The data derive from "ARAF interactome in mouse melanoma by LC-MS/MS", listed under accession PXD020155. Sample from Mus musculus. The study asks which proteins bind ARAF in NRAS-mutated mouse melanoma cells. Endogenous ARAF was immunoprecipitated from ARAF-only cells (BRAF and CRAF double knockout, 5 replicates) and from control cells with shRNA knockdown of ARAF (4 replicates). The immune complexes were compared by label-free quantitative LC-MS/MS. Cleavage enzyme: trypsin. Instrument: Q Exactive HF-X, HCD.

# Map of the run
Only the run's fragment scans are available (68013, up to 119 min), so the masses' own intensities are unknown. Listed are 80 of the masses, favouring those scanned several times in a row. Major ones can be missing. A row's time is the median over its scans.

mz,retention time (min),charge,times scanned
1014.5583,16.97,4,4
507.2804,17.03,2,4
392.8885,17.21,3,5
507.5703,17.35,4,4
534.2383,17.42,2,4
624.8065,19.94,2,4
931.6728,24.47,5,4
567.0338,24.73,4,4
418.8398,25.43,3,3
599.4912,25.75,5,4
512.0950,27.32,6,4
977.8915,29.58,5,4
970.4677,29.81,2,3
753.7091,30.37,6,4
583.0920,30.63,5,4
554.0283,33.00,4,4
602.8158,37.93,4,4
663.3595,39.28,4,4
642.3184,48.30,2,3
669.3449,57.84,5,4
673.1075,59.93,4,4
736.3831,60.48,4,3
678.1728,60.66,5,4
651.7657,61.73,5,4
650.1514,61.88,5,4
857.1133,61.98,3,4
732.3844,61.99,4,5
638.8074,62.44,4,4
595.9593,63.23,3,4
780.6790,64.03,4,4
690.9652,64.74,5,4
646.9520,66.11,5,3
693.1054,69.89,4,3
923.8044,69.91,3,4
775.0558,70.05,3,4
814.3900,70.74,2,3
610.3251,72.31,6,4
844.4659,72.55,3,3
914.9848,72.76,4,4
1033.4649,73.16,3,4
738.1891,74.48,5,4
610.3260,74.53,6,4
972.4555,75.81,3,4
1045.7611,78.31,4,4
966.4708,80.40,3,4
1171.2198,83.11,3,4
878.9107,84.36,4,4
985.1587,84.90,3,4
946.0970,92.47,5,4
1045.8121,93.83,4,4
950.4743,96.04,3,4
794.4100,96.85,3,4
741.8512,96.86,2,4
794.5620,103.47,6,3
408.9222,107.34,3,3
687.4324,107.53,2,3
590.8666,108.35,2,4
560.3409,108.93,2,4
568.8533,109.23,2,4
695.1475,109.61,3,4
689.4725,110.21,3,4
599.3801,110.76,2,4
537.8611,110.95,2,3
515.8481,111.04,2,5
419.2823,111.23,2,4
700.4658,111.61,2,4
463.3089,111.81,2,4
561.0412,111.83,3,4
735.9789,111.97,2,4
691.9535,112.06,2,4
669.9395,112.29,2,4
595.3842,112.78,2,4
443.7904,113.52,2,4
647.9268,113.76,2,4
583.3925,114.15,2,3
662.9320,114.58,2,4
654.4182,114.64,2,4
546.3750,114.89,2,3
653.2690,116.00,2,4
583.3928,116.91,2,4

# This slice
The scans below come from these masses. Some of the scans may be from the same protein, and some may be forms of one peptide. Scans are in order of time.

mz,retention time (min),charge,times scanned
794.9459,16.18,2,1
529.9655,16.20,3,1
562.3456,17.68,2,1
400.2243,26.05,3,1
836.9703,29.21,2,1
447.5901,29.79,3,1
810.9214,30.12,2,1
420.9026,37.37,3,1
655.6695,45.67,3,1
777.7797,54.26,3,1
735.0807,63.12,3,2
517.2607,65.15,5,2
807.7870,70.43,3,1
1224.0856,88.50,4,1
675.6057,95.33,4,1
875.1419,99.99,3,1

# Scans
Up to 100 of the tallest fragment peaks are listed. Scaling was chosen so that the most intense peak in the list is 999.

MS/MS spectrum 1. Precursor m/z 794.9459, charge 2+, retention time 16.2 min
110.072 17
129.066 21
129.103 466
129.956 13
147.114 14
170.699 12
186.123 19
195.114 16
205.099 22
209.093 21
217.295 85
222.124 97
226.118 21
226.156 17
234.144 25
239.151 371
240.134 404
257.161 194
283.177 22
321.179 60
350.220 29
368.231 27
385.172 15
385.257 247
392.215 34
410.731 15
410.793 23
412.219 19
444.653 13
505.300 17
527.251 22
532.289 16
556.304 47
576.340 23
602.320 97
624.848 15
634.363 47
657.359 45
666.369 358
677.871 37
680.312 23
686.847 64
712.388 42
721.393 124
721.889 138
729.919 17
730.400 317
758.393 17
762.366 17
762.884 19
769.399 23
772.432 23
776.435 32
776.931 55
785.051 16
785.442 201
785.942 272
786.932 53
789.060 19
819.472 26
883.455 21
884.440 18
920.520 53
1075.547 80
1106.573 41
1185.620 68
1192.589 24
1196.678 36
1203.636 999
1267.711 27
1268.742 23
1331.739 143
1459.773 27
Labelled peaks:
1203.64  y12
129.10  y1-H2O
240.13  b2-NH3
239.15  b2-H2O
666.37  y13(2+)
730.40  y14(2+)
785.94  prec-NH3(2+)
385.26  b3
785.44  prec-H2O(2+)
257.16  b2
1331.74  y13
721.89  y14-NH3(2+)
721.39  b14(2+)
602.32  y12(2+)
1185.62  y12-H2O
321.18  y3
920.52  y9
634.36  b12(2+)
657.36  y13-H2O(2+)
712.39  b14-H2O(2+)
1106.57  y11
677.87  b13(2+)
1196.68  b11
392.22  y4
1267.71  b12
1459.77  y14
368.23  b3-NH3
819.47  y8
234.14  y2
576.34  y6
283.18  internal KPG
412.22  internal KPGE
505.30  y5
226.16  internal KP
385.17  internal PGET
147.11  y1
Top hit: KQKPGETSRALASSK via the M+1 peak, probability 99%
Protein: Activated RNA polymerase II transcriptional coactivator p15 (Sub1, P11031)

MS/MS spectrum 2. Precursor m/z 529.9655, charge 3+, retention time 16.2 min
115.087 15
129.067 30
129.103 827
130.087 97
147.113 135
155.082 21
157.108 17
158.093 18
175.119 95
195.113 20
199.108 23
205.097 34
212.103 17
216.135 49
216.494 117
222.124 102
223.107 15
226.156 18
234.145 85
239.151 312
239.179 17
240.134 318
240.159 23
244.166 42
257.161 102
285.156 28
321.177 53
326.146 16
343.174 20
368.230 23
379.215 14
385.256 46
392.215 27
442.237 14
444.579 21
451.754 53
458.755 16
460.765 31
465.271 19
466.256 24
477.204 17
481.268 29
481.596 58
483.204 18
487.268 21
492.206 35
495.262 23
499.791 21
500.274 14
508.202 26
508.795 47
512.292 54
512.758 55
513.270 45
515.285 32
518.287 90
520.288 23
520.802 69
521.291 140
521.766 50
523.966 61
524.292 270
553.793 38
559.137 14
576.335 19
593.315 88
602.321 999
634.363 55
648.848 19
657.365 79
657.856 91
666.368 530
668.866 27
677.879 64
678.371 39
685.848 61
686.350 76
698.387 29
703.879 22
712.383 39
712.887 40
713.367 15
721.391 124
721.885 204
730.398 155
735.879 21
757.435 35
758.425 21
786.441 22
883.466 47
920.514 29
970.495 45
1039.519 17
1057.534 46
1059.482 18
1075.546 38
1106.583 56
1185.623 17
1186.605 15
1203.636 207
Labelled peaks:
602.32  y12(2+)
129.10  y1-H2O
666.37  y13(2+)
240.13  b2-NH3
239.15  b2-H2O
524.29  prec-NH3(3+)
1203.64  y12
721.89  y14-NH3(2+)
730.40  y14(2+)
147.11  y1
721.39  b14(2+)
257.16  b2
130.09  y1-NH3
657.86  y13-NH3(2+)
593.32  y12-H2O(2+)
234.15  y2
657.37  y13-H2O(2+)
677.88  b13(2+)
523.97  prec-H2O(3+)
1106.58  y11
634.36  b12(2+)
321.18  y3
451.75  y9-H2O(2+)
216.14  y2-H2O
385.26  b3
712.89  b14-NH3(2+)
712.38  b14-H2O(2+)
553.79  y11(2+)
460.77  y9(2+)
920.51  y9
668.87  b13-H2O(2+)
392.22  y4
368.23  b3-NH3
487.27  y14(3+)
155.08  internal PG
444.58  y13(3+)
576.34  y6
226.16  internal KP
1185.62  y12-H2O
1186.61  y12-NH3
Top hit: KQKPGETSRALASSK, probability 99%
Protein: Activated RNA polymerase II transcriptional coactivator p15 (Sub1, P11031)

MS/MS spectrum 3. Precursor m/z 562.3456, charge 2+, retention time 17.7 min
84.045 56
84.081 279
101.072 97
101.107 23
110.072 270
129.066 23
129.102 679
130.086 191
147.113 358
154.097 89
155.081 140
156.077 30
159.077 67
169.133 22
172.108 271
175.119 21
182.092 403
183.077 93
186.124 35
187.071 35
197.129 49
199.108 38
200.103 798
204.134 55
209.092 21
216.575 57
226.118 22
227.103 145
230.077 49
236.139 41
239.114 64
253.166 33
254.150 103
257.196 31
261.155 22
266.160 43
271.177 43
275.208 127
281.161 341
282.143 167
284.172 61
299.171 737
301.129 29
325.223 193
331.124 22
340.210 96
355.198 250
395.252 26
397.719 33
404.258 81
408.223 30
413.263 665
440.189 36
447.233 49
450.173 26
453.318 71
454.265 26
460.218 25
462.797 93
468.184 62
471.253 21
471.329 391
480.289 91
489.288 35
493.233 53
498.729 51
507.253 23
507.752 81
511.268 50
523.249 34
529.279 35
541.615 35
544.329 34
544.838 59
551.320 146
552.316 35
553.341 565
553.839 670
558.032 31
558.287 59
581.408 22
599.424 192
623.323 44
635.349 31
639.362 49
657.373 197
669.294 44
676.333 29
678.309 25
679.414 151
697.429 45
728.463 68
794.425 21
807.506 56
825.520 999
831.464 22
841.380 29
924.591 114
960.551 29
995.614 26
Labelled peaks:
825.52  y7
200.10  b2
299.17  b3
129.10  y1-H2O
553.84  prec-H2O(2+) iso1
413.26  y7(2+)
553.34  prec-H2O(2+)
182.09  b2-H2O
471.33  y4
147.11  y1
281.16  b3-H2O
84.08  imm. K-NH3
172.11  a2
355.20  internal PEK
325.22  internal KPV
599.42  y5
130.09  y1-NH3
282.14  b3-NH3
679.41  internal PEKPVK
551.32  internal PEKPV
227.10  internal PE
275.21  y2
924.59  y8
101.07  a1
183.08  b2-NH3
462.80  y8(2+)
480.29  b9-H2O(2+)
404.26  y7-H2O(2+)
453.32  y4-H2O
728.46  y6
807.51  y7-H2O
84.05  imm. E-H2O
197.13  internal VP
271.18  a3
199.11  internal PE-CO
489.29  b9(2+)
635.35  b6-H2O
257.20  y2-H2O
960.55  b9-NH3
454.27  internal VPEK
101.11  imm. K
507.25  b5-H2O
169.13  internal VP-CO
831.46  b8-H2O
209.09  internal PE-H2O
Top hit: QAVPEKPVKK, probability 99%
Protein: Activated RNA polymerase II transcriptional coactivator p15 (Sub1, P11031)

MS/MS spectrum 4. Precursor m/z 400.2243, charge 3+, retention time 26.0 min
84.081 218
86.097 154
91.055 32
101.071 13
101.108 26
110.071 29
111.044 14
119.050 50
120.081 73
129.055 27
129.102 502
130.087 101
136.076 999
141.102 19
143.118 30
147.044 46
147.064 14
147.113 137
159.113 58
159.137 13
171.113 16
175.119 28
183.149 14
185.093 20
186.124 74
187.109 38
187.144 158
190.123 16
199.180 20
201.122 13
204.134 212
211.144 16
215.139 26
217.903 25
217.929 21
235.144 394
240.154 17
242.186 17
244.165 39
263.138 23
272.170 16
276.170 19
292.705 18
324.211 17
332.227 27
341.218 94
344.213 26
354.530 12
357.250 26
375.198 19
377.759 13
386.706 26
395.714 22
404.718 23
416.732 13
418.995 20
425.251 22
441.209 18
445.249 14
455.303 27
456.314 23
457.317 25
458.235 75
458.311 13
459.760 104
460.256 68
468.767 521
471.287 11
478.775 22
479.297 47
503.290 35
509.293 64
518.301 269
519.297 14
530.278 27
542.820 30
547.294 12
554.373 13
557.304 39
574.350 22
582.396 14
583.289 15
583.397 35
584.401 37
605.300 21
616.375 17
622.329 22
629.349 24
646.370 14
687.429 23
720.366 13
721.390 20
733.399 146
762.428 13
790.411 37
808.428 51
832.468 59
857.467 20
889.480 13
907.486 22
Labelled peaks:
136.08  imm. Y
468.77  y8(2+)
129.10  y1-H2O
235.14  a2
518.30  y9(2+)
84.08  imm. K-NH3
204.13  y2
733.40  y6-NH3
147.11  y1
459.76  y8-H2O(2+)
130.09  y1-NH3
458.24  internal SVRD
186.12  y2-H2O
120.08  imm. F
460.26  y8-NH3(2+)
509.29  y9-H2O(2+)
832.47  y7-NH3
479.30  y4
187.11  y2-NH3
332.23  y3
101.11  imm. K
263.14  b2
425.25  y7(2+)
276.17  internal FK
240.15  y4(2+)
720.37  b6
Top hit: YVSVRDFKGK, probability 99%
Protein: Activated RNA polymerase II transcriptional coactivator p15 (Sub1, P11031)

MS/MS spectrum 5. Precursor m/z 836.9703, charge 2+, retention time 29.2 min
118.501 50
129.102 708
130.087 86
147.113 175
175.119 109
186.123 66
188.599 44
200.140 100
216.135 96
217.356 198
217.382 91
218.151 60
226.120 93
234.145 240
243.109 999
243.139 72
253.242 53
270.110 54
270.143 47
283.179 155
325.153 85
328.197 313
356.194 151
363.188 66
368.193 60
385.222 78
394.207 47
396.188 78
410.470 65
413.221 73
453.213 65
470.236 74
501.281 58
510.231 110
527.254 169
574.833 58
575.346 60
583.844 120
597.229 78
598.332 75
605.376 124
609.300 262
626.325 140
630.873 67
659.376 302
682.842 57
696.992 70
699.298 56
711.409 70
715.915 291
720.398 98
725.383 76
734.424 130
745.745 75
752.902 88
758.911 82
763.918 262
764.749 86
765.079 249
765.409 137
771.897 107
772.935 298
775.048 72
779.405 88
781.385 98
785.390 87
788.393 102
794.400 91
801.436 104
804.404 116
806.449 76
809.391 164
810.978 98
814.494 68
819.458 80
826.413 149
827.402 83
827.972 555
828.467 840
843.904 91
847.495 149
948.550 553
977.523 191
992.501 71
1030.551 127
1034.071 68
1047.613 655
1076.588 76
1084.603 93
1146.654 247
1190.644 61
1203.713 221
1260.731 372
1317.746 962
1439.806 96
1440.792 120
Labelled peaks:
243.11  b3
1317.75  y13
828.47  prec-NH3(2+)
129.10  y1-H2O
1047.61  y9
827.97  prec-H2O(2+)
948.55  y8
1260.73  y12
328.20  a4
659.38  y13(2+)
772.94  y15(2+)
715.92  y14(2+)
609.30  b8-NH3
763.92  b16(2+)
234.15  y2
1203.71  y11
147.11  y1
527.25  b7
356.19  b4
847.50  y7
626.33  b8
734.42  y6
605.38  y5
510.23  b7-NH3
801.44  y16(2+)
720.40  b15(2+)
1439.81  b15
216.14  y2-H2O
130.09  y1-NH3
385.22  a5
396.19  b5-NH3
725.38  b9
598.33  a8
470.24  b6
413.22  b5
711.41  b15-H2O(2+)
630.87  y12(2+)
453.21  b6-NH3
501.28  internal ERSK
Top hit: AGNLGGGVVTIERSKSK, probability 99%
Protein: Large ribosomal subunit protein eL22 (Rpl22, P67984)

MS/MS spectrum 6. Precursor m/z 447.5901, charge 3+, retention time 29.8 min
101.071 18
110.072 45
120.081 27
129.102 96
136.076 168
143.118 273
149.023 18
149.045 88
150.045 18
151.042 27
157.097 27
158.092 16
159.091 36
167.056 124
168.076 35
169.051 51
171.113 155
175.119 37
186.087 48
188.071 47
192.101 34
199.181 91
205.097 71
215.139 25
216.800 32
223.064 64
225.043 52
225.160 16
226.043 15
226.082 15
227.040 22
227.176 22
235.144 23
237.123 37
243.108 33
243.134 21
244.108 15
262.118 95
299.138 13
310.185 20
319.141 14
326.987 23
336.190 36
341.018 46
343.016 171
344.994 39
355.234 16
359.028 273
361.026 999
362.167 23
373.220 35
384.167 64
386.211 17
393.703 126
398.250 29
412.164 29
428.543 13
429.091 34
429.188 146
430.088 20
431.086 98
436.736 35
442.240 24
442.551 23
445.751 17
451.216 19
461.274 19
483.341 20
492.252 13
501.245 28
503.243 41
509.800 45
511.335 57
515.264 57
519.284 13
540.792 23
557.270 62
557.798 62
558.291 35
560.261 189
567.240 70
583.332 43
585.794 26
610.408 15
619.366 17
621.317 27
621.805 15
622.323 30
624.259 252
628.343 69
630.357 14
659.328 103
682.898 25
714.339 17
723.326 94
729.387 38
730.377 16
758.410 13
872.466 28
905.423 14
Labelled peaks:
199.18  a2
557.80  y9(2+)
436.74  y7(2+)
373.22  y3
501.25  y8(2+)
872.47  y7
227.18  b2
101.07  imm. Q
630.36  y5
758.41  y6
492.25  y8-H2O(2+)
Top hit: LIIENQEKPRT, probability 90%
Protein: LYR motif-containing protein 4 (Lyrm4, Q8K215)

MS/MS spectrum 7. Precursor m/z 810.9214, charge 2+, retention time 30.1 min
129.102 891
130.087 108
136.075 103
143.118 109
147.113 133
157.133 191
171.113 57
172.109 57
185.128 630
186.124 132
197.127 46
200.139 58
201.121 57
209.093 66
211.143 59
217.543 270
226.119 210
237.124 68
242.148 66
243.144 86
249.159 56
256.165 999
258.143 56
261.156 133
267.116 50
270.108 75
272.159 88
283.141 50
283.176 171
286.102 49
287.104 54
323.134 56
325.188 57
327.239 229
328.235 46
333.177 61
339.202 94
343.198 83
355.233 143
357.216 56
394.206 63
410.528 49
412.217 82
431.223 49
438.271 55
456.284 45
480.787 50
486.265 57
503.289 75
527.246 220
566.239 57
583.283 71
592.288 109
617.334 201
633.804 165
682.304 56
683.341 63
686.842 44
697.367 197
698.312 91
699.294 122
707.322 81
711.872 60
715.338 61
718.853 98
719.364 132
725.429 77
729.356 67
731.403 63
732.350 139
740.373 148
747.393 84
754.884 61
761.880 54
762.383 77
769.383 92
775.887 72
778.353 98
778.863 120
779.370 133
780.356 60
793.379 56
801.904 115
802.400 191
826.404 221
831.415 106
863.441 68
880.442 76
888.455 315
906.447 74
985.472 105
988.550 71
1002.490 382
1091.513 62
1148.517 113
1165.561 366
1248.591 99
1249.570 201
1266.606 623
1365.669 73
Labelled peaks:
256.17  b3
129.10  y1-H2O
185.13  b2
1266.61  y11
1002.49  y9
1165.56  y10
888.46  y8
327.24  a4
617.33  y5
1249.57  y11-NH3
802.40  prec-NH3(2+)
157.13  a2
633.80  y11(2+)
355.23  b4
732.35  y6
261.16  y2
147.11  y1
801.90  prec-H2O(2+)
1148.52  y10-NH3
143.12  internal AV-CO
130.09  y1-NH3
985.47  y9-NH3
136.08  imm. Y
1248.59  y11-H2O
718.85  y13(2+)
272.16  internal AVT
243.14  y2-H2O
343.20  internal AAVT
503.29  y4
1365.67  y12
583.28  y10(2+)
729.36  b14-NH3(2+)
242.15  internal AAV
683.34  y12(2+)
715.34  y6-NH3
171.11  internal AV
486.27  y4-NH3
201.12  internal VT
438.27  b5-H2O
456.28  b5
Top hit: LAAVTYNGVDNNKNK, probability 99%
Protein: Septin-7 (Septin7, O55131)

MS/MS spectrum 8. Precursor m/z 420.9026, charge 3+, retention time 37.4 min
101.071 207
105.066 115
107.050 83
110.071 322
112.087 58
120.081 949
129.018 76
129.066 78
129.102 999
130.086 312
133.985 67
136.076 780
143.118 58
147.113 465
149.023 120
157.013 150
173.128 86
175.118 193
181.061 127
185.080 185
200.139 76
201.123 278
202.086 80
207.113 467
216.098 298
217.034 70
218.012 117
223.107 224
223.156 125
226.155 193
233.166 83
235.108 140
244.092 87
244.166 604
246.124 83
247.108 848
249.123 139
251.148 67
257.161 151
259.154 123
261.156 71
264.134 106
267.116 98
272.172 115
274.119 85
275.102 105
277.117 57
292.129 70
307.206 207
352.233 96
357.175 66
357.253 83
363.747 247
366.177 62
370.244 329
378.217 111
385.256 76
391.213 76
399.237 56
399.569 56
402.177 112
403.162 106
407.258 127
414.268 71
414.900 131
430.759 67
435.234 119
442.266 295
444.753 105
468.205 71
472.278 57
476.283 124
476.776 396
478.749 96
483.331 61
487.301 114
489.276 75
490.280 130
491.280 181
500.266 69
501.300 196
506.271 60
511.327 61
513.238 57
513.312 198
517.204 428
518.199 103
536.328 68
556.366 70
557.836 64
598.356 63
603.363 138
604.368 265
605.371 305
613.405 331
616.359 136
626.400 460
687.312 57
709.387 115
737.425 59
Labelled peaks:
129.10  y1-H2O
136.08  imm. Y
244.17  y2
147.11  y1
517.20  b4-H2O
476.78  y9-NH3(2+)
613.41  y6
370.24  internal LGAK
130.09  y1-NH3
363.75  y7(2+)
307.21  y6(2+)
101.07  a1
226.16  y2-H2O
257.16  internal GAK
414.90  prec-H2O(3+)
476.28  y9-H2O(2+)
402.18  b3-H2O
378.22  y10(3+)
264.13  a2
403.16  b3-NH3
275.10  b2-NH3
274.12  b2-H2O
357.25  y3
292.13  b2
500.27  b9-H2O(2+)
357.18  internal QDL
687.31  b6-H2O
Top hit: QYQDLGAKIPK, probability 99%
Protein: Mitochondrial inner membrane m-AAA protease component AFG3L2 (Afg3l2, Q8JZQ2) (or a close relative)

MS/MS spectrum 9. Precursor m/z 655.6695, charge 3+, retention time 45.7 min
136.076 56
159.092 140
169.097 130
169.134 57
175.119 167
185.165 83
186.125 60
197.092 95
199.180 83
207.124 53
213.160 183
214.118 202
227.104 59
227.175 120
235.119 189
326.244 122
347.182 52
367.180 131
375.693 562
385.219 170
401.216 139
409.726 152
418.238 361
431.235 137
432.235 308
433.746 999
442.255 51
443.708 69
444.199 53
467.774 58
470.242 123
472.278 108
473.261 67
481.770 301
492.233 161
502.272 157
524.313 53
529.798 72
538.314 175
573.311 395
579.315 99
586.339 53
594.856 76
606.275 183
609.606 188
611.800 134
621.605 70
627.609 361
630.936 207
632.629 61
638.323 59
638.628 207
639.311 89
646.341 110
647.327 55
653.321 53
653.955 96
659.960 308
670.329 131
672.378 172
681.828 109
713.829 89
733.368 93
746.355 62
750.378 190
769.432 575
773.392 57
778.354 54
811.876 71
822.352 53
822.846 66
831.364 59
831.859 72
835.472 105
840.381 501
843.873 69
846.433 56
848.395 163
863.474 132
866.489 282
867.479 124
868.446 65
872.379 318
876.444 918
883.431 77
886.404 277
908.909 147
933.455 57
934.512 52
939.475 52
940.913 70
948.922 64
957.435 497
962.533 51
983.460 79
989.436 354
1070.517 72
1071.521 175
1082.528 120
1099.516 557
Labelled peaks:
433.75  y9(2+)
876.44  y17(2+)
769.43  y8
1099.52  b10
573.31  y6
866.49  y9
214.12  b2
1071.52  a10
672.38  y7
385.22  y8(2+)
175.12  y1
502.27  y5
431.24  y4
670.33  internal PFRPGD
197.09  b2-NH3
186.13  a2
Top hit: VNPFRPGDSEPPVAAGAQR, probability 99%
Protein: Zyxin (Zyx, Q62523)

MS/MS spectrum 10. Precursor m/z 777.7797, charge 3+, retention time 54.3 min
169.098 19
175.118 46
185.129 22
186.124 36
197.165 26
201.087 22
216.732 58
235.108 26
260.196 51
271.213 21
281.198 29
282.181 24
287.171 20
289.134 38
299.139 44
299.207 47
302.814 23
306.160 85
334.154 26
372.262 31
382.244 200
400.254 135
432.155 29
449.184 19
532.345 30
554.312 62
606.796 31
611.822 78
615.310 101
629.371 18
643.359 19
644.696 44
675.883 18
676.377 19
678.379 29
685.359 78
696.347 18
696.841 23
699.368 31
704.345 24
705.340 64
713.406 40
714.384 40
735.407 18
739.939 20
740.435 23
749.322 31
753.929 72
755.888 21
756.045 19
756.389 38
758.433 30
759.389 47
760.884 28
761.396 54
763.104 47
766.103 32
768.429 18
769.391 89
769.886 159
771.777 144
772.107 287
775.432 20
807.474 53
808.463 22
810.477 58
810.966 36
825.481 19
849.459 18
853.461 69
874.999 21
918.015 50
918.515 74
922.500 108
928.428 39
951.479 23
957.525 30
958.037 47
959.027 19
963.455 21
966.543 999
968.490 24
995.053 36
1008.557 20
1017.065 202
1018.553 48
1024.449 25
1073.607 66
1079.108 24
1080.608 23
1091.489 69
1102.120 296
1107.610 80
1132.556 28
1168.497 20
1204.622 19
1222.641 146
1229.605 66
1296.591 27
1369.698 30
Labelled peaks:
966.54  y18(2+)
1102.12  y21(2+)
772.11  prec-NH3(3+)
1017.07  y19(2+)
382.24  b4-H2O
771.78  prec-H2O(3+)
400.25  b4
918.52  y17(2+) iso1
753.93  y14(2+)
853.46  y8
1073.61  y20(2+)
810.48  y15(2+)
807.47  b8-H2O
918.02  y17(2+)
299.21  b3
958.04  y18-NH3(2+)
175.12  y1
186.12  b2
372.26  a4
281.20  b3-H2O
678.38  y19(3+)
1079.11  b21(2+)
282.18  b3-NH3
968.49  y9
740.44  b14(2+) iso1
808.46  b8-NH3
271.21  a3
1008.56  y19-NH3(2+)
739.94  b14(2+)
825.48  b8
169.10  b2-NH3
629.37  y6
675.88  y12(2+)
Top hit: KGLTPSQIGVILRDSHGVAQVR, probability 99%
Protein: Small ribosomal subunit protein uS15 (Rps13, P62301)

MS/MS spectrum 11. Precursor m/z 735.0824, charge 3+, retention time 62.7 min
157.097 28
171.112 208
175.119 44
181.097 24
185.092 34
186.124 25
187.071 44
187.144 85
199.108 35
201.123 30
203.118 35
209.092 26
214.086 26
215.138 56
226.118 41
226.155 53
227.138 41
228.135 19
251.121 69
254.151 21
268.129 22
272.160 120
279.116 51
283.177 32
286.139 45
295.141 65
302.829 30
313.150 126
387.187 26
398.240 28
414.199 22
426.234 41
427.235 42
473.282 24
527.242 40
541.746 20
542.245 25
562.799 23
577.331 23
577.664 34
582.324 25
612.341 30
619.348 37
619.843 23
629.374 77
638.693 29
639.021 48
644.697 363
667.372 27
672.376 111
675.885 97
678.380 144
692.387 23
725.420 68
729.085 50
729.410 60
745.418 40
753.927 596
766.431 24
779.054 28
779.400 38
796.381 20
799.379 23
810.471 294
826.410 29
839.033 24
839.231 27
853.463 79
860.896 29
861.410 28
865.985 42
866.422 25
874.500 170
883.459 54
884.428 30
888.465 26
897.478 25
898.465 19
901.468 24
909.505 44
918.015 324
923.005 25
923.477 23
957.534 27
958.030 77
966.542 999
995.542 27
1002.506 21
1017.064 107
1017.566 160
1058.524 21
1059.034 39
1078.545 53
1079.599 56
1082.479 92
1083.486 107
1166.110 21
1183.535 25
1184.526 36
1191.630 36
Compared with scan 10, the neutral mass is about 128.09 Da lighter. Recurring here: that scan's y1, y6, y14(2+), y15(2+), y17(2+), y18(2+), y19(2+) and y19(3+). Moved by the same mass, divided by the ion's charge: that scan's b3 to 171.11 (b2 here), b4 to 272.16 (b3 here), b14(2+) to 675.89 (b13(2+) here).
Labelled peaks:
966.54  y18(2+)
753.93  y14(2+)
644.70  y18(3+)
918.02  y17(2+)
810.47  y15(2+)
171.11  b2
874.50  y16(2+)
1017.57  y19(2+) iso1
678.38  y19(3+)
313.15  internal PSQ
272.16  b3
1017.06  y19(2+)
675.89  b13(2+)
187.14  internal LT-CO
629.37  y6
958.03  y18-NH3(2+)
725.42  y13(2+)
295.14  internal PSQ-H2O
729.41  prec-NH3(3+)
215.14  internal LT
286.14  internal TPS
175.12  y1
909.51  y17-NH3(2+)
865.99  b17(2+)
427.24  y8(2+)
426.23  internal PSQI
745.42  y14-NH3(2+)
199.11  internal TP
185.09  internal PS
612.34  y6-NH3
157.10  internal GV
398.24  internal QIGV
957.53  y18-H2O(2+)
667.37  b13-NH3(2+)
582.32  internal PSQIGV
766.43  y7
473.28  y4
181.10  internal TP-H2O
562.80  y10(2+)
268.13  internal TPS-H2O
414.20  internal TPSQ
254.15  b3-H2O
228.14  internal QV
Top hit: GLTPSQIGVILRDSHGVAQVR, probability 99%
Protein: Small ribosomal subunit protein uS15 (Rps13, P62301)

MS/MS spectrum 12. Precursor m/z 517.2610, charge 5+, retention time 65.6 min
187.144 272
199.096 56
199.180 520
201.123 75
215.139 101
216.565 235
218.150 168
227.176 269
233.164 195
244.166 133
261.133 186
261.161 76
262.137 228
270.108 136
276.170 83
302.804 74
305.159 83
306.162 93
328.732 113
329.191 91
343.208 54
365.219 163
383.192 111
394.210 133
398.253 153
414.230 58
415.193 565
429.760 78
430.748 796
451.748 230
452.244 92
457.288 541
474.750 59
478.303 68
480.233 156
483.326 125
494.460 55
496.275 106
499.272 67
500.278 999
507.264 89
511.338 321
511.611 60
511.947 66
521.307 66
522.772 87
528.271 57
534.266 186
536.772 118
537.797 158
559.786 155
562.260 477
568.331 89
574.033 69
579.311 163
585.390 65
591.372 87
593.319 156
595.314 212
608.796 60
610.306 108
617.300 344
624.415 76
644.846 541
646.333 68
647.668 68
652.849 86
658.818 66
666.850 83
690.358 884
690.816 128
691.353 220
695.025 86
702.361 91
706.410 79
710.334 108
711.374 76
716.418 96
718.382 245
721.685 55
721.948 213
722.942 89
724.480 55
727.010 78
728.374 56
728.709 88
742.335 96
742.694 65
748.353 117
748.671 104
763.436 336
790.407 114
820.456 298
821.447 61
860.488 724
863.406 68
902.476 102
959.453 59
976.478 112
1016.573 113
Labelled peaks:
500.28  b8-NH3(2+)
457.29  y4
199.18  a2
617.30  y11(2+)
227.18  b2
451.75  y8(2+)
593.32  b9-NH3(2+)
559.79  y10(2+)
690.82  y12(2+)
748.35  y18(3+)
1016.57  b8
902.48  y8
716.42  y6
507.26  y9-H2O(2+)
658.82  y12-CH4SO(2+)
585.39  y5
608.80  y11-NH3(2+)
414.23  y7-H2O(2+)
724.48  b6
343.21  y3-NH3
Top hit: ILIDIREYWM(ox)DSEGEMKPGRK, probability 99%
Protein: Activated RNA polymerase II transcriptional coactivator p15 (Sub1, P11031)

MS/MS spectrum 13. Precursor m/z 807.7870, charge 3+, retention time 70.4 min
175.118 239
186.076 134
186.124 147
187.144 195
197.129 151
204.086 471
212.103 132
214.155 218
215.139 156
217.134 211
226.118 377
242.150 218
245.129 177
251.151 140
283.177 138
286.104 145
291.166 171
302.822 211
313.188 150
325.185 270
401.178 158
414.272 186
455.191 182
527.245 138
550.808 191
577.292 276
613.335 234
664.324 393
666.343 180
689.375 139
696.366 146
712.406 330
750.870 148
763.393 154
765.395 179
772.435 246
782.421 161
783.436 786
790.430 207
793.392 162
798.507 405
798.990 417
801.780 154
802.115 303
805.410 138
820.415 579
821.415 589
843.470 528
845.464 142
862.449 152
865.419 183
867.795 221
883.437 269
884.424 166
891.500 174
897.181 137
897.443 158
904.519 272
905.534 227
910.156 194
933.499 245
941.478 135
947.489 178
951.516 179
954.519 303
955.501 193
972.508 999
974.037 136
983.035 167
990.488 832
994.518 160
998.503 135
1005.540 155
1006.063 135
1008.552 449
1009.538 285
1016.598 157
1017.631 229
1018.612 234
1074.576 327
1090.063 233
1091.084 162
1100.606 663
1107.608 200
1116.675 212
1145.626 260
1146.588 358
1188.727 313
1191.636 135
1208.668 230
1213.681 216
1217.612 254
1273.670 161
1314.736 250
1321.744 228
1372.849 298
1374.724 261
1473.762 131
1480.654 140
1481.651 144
Labelled peaks:
972.51  y8
783.44  b7
1100.61  y9
843.47  y7
1008.55  b10
226.12  internal PAG
712.41  b6
802.12  prec-NH3(3+)
954.52  y8-H2O
325.19  internal PAGV
1314.74  y11
772.44  y6
933.50  b9-H2O
175.12  y1
613.34  b5
1208.67  b12
1321.74  b13
1213.68  y10
1107.61  b11
955.50  y8-NH3
550.81  y9(2+)
951.52  b9
401.18  b3
801.78  prec-H2O(3+)
1191.64  b12-NH3
Top hit: REDLVVAPAGVTLKEANEILQR, probability 99%
Protein: Inosine-5'-monophosphate dehydrogenase 2 (Impdh2, P24547)

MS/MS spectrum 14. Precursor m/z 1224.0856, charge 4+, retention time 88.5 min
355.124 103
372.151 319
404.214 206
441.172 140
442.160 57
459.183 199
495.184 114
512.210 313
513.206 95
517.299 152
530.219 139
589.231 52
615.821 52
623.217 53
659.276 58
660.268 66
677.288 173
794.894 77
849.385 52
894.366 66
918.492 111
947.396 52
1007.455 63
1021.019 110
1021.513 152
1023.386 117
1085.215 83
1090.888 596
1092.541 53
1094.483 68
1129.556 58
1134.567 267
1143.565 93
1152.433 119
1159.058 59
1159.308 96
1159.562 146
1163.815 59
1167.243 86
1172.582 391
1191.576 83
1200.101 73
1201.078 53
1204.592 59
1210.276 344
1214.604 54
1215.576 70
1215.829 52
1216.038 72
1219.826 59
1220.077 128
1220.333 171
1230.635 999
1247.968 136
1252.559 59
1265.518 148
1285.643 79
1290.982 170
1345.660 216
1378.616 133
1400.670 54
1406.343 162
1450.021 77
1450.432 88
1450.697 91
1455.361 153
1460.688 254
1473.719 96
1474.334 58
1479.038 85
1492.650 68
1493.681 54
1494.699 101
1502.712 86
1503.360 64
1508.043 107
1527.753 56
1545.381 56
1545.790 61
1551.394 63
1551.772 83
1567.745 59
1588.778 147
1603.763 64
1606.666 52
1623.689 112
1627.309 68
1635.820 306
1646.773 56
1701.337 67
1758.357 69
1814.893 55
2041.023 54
Labelled peaks: nothing assigned
Top hit: no peptide assigned

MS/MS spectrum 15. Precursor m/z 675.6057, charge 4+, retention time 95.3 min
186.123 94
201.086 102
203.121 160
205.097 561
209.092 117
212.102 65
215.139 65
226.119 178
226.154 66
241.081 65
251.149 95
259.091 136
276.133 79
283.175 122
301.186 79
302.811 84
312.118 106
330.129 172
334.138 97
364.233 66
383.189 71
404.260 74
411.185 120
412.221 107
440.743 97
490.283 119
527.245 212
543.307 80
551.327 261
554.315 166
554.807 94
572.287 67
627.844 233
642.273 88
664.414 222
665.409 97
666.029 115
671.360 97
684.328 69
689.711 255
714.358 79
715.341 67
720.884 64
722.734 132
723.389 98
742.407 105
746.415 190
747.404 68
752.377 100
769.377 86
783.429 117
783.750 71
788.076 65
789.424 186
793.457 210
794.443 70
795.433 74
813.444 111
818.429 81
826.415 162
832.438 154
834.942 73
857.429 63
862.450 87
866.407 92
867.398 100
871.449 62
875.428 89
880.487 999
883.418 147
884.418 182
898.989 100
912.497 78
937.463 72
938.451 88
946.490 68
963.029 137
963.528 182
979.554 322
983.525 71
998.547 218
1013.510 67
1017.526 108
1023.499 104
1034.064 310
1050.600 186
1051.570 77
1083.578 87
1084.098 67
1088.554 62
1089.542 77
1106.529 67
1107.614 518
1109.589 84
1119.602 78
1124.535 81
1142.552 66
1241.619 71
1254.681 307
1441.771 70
Labelled peaks:
880.49  y7
205.10  b2
1107.61  y10
979.55  y8
1034.06  y20(2+)
1254.68  y11
551.33  y4
689.71  y20(3+)
627.84  y11(2+)
664.41  y5
998.55  y19(2+)
793.46  y6
746.42  y22(3+)
1050.60  y9
789.42  y23(3+)
963.53  y18(2+) iso1
330.13  internal EEA
554.32  y10(2+)
832.44  y24(3+)
963.03  y18(2+)
259.09  internal EE
722.73  y21(3+)
490.28  y8(2+)
666.03  y19(3+)
312.12  internal EEA-H2O
201.09  internal EA
898.99  y16(2+)
671.36  prec-NH3(4+)
440.74  y7(2+)
334.14  b3
1083.58  y21(2+)
714.36  b15-H2O(2+)
276.13  internal FGA
404.26  y3
834.94  y15(2+)
1241.62  b13-H2O
1013.51  b11-H2O
1142.55  b12-H2O
241.08  internal EE-H2O
720.88  y13(2+)
Top hit: GFEEAVAAGAKEVSVFGAVSELFTRK, probability 99%
Protein: Hydroxymethylglutaryl-CoA lyase, mitochondrial (Hmgcl, P38060)

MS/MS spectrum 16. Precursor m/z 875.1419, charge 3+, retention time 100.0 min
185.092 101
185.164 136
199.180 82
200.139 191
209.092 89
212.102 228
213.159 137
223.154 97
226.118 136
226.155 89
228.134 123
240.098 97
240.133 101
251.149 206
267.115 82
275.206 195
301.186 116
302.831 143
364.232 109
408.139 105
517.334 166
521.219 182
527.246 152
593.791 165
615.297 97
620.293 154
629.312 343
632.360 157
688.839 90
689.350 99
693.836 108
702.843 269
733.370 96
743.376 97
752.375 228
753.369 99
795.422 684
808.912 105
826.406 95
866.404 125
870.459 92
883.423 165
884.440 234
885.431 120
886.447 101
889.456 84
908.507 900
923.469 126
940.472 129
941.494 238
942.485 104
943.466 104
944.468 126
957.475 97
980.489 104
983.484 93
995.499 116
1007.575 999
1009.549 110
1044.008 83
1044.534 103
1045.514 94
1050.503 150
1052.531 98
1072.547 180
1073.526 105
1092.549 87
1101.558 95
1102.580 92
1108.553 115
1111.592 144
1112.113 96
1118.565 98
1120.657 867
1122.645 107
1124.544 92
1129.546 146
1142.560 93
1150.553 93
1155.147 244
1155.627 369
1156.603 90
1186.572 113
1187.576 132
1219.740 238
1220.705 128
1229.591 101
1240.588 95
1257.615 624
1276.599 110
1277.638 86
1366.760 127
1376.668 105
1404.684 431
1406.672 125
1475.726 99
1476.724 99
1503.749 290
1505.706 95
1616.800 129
Labelled peaks:
1007.58  y8
908.51  y7
1120.66  y9
795.42  y6
1257.62  b13
1404.68  b14
629.31  b13(2+)
1503.75  b15
702.84  b14(2+)
1155.15  y21(2+)
941.49  b9
1219.74  y10
752.38  b15(2+)
275.21  y2
1072.55  b10
517.33  y4
593.79  b12(2+)
632.36  y5
1129.55  b11
213.16  internal VL
185.16  internal VL-CO
1187.58  b12 iso1
923.47  b9-H2O
1186.57  b12
693.84  b14-H2O(2+)
408.14  internal YDE
808.91  b16(2+)
1044.53  a10
1118.57  b21(2+)
743.38  b15-H2O(2+)
615.30  b6
1101.56  a11
1240.59  b13-NH3
1045.51  b20-NH3(2+)
870.46  y16(2+)
Top hit: GAWSNVLRGMGGAFVLVLYDEIKK, probability 99%
Protein: ADP/ATP translocase 2 (Slc25a5, P51881) (or a close relative)

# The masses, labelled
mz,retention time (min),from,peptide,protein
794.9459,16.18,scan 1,KQKPGETSRALASSK via the M+1 peak,Sub1
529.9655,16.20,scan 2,KQKPGETSRALASSK,Sub1
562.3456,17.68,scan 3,QAVPEKPVKK,Sub1
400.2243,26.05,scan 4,YVSVRDFKGK,Sub1
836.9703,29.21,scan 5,AGNLGGGVVTIERSKSK,Rpl22
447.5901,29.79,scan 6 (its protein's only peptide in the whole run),LIIENQEKPRT,Lyrm4 (rests on one peptide)
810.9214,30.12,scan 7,LAAVTYNGVDNNKNK,Septin7
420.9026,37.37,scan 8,QYQDLGAKIPK,Afg3l2 (or a close relative)
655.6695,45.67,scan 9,VNPFRPGDSEPPVAAGAQR,Zyx
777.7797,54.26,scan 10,KGLTPSQIGVILRDSHGVAQVR,Rps13
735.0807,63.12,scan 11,GLTPSQIGVILRDSHGVAQVR,Rps13
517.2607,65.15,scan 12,ILIDIREYWM(ox)DSEGEMKPGRK,Sub1
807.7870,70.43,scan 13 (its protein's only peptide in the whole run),REDLVVAPAGVTLKEANEILQR,Impdh2 (rests on one peptide)
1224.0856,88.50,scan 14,unknown,-
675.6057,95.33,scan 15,GFEEAVAAGAKEVSVFGAVSELFTRK,Hmgcl
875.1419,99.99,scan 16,GAWSNVLRGMGGAFVLVLYDEIKK,Slc25a5 (or a close relative)

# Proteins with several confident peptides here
- Scans 1, 2, 3, 4 and 12: 4 peptides of Activated RNA polymerase II transcriptional coactivator p15 (Sub1, P11031). These scans cover residues 30-53 and 71-101 of its 127 residues.
- Scans 10 and 11: 2 peptides of Small ribosomal subunit protein uS15 (Rps13, P62301). These scans cover residues 43-64 of its 151 residues.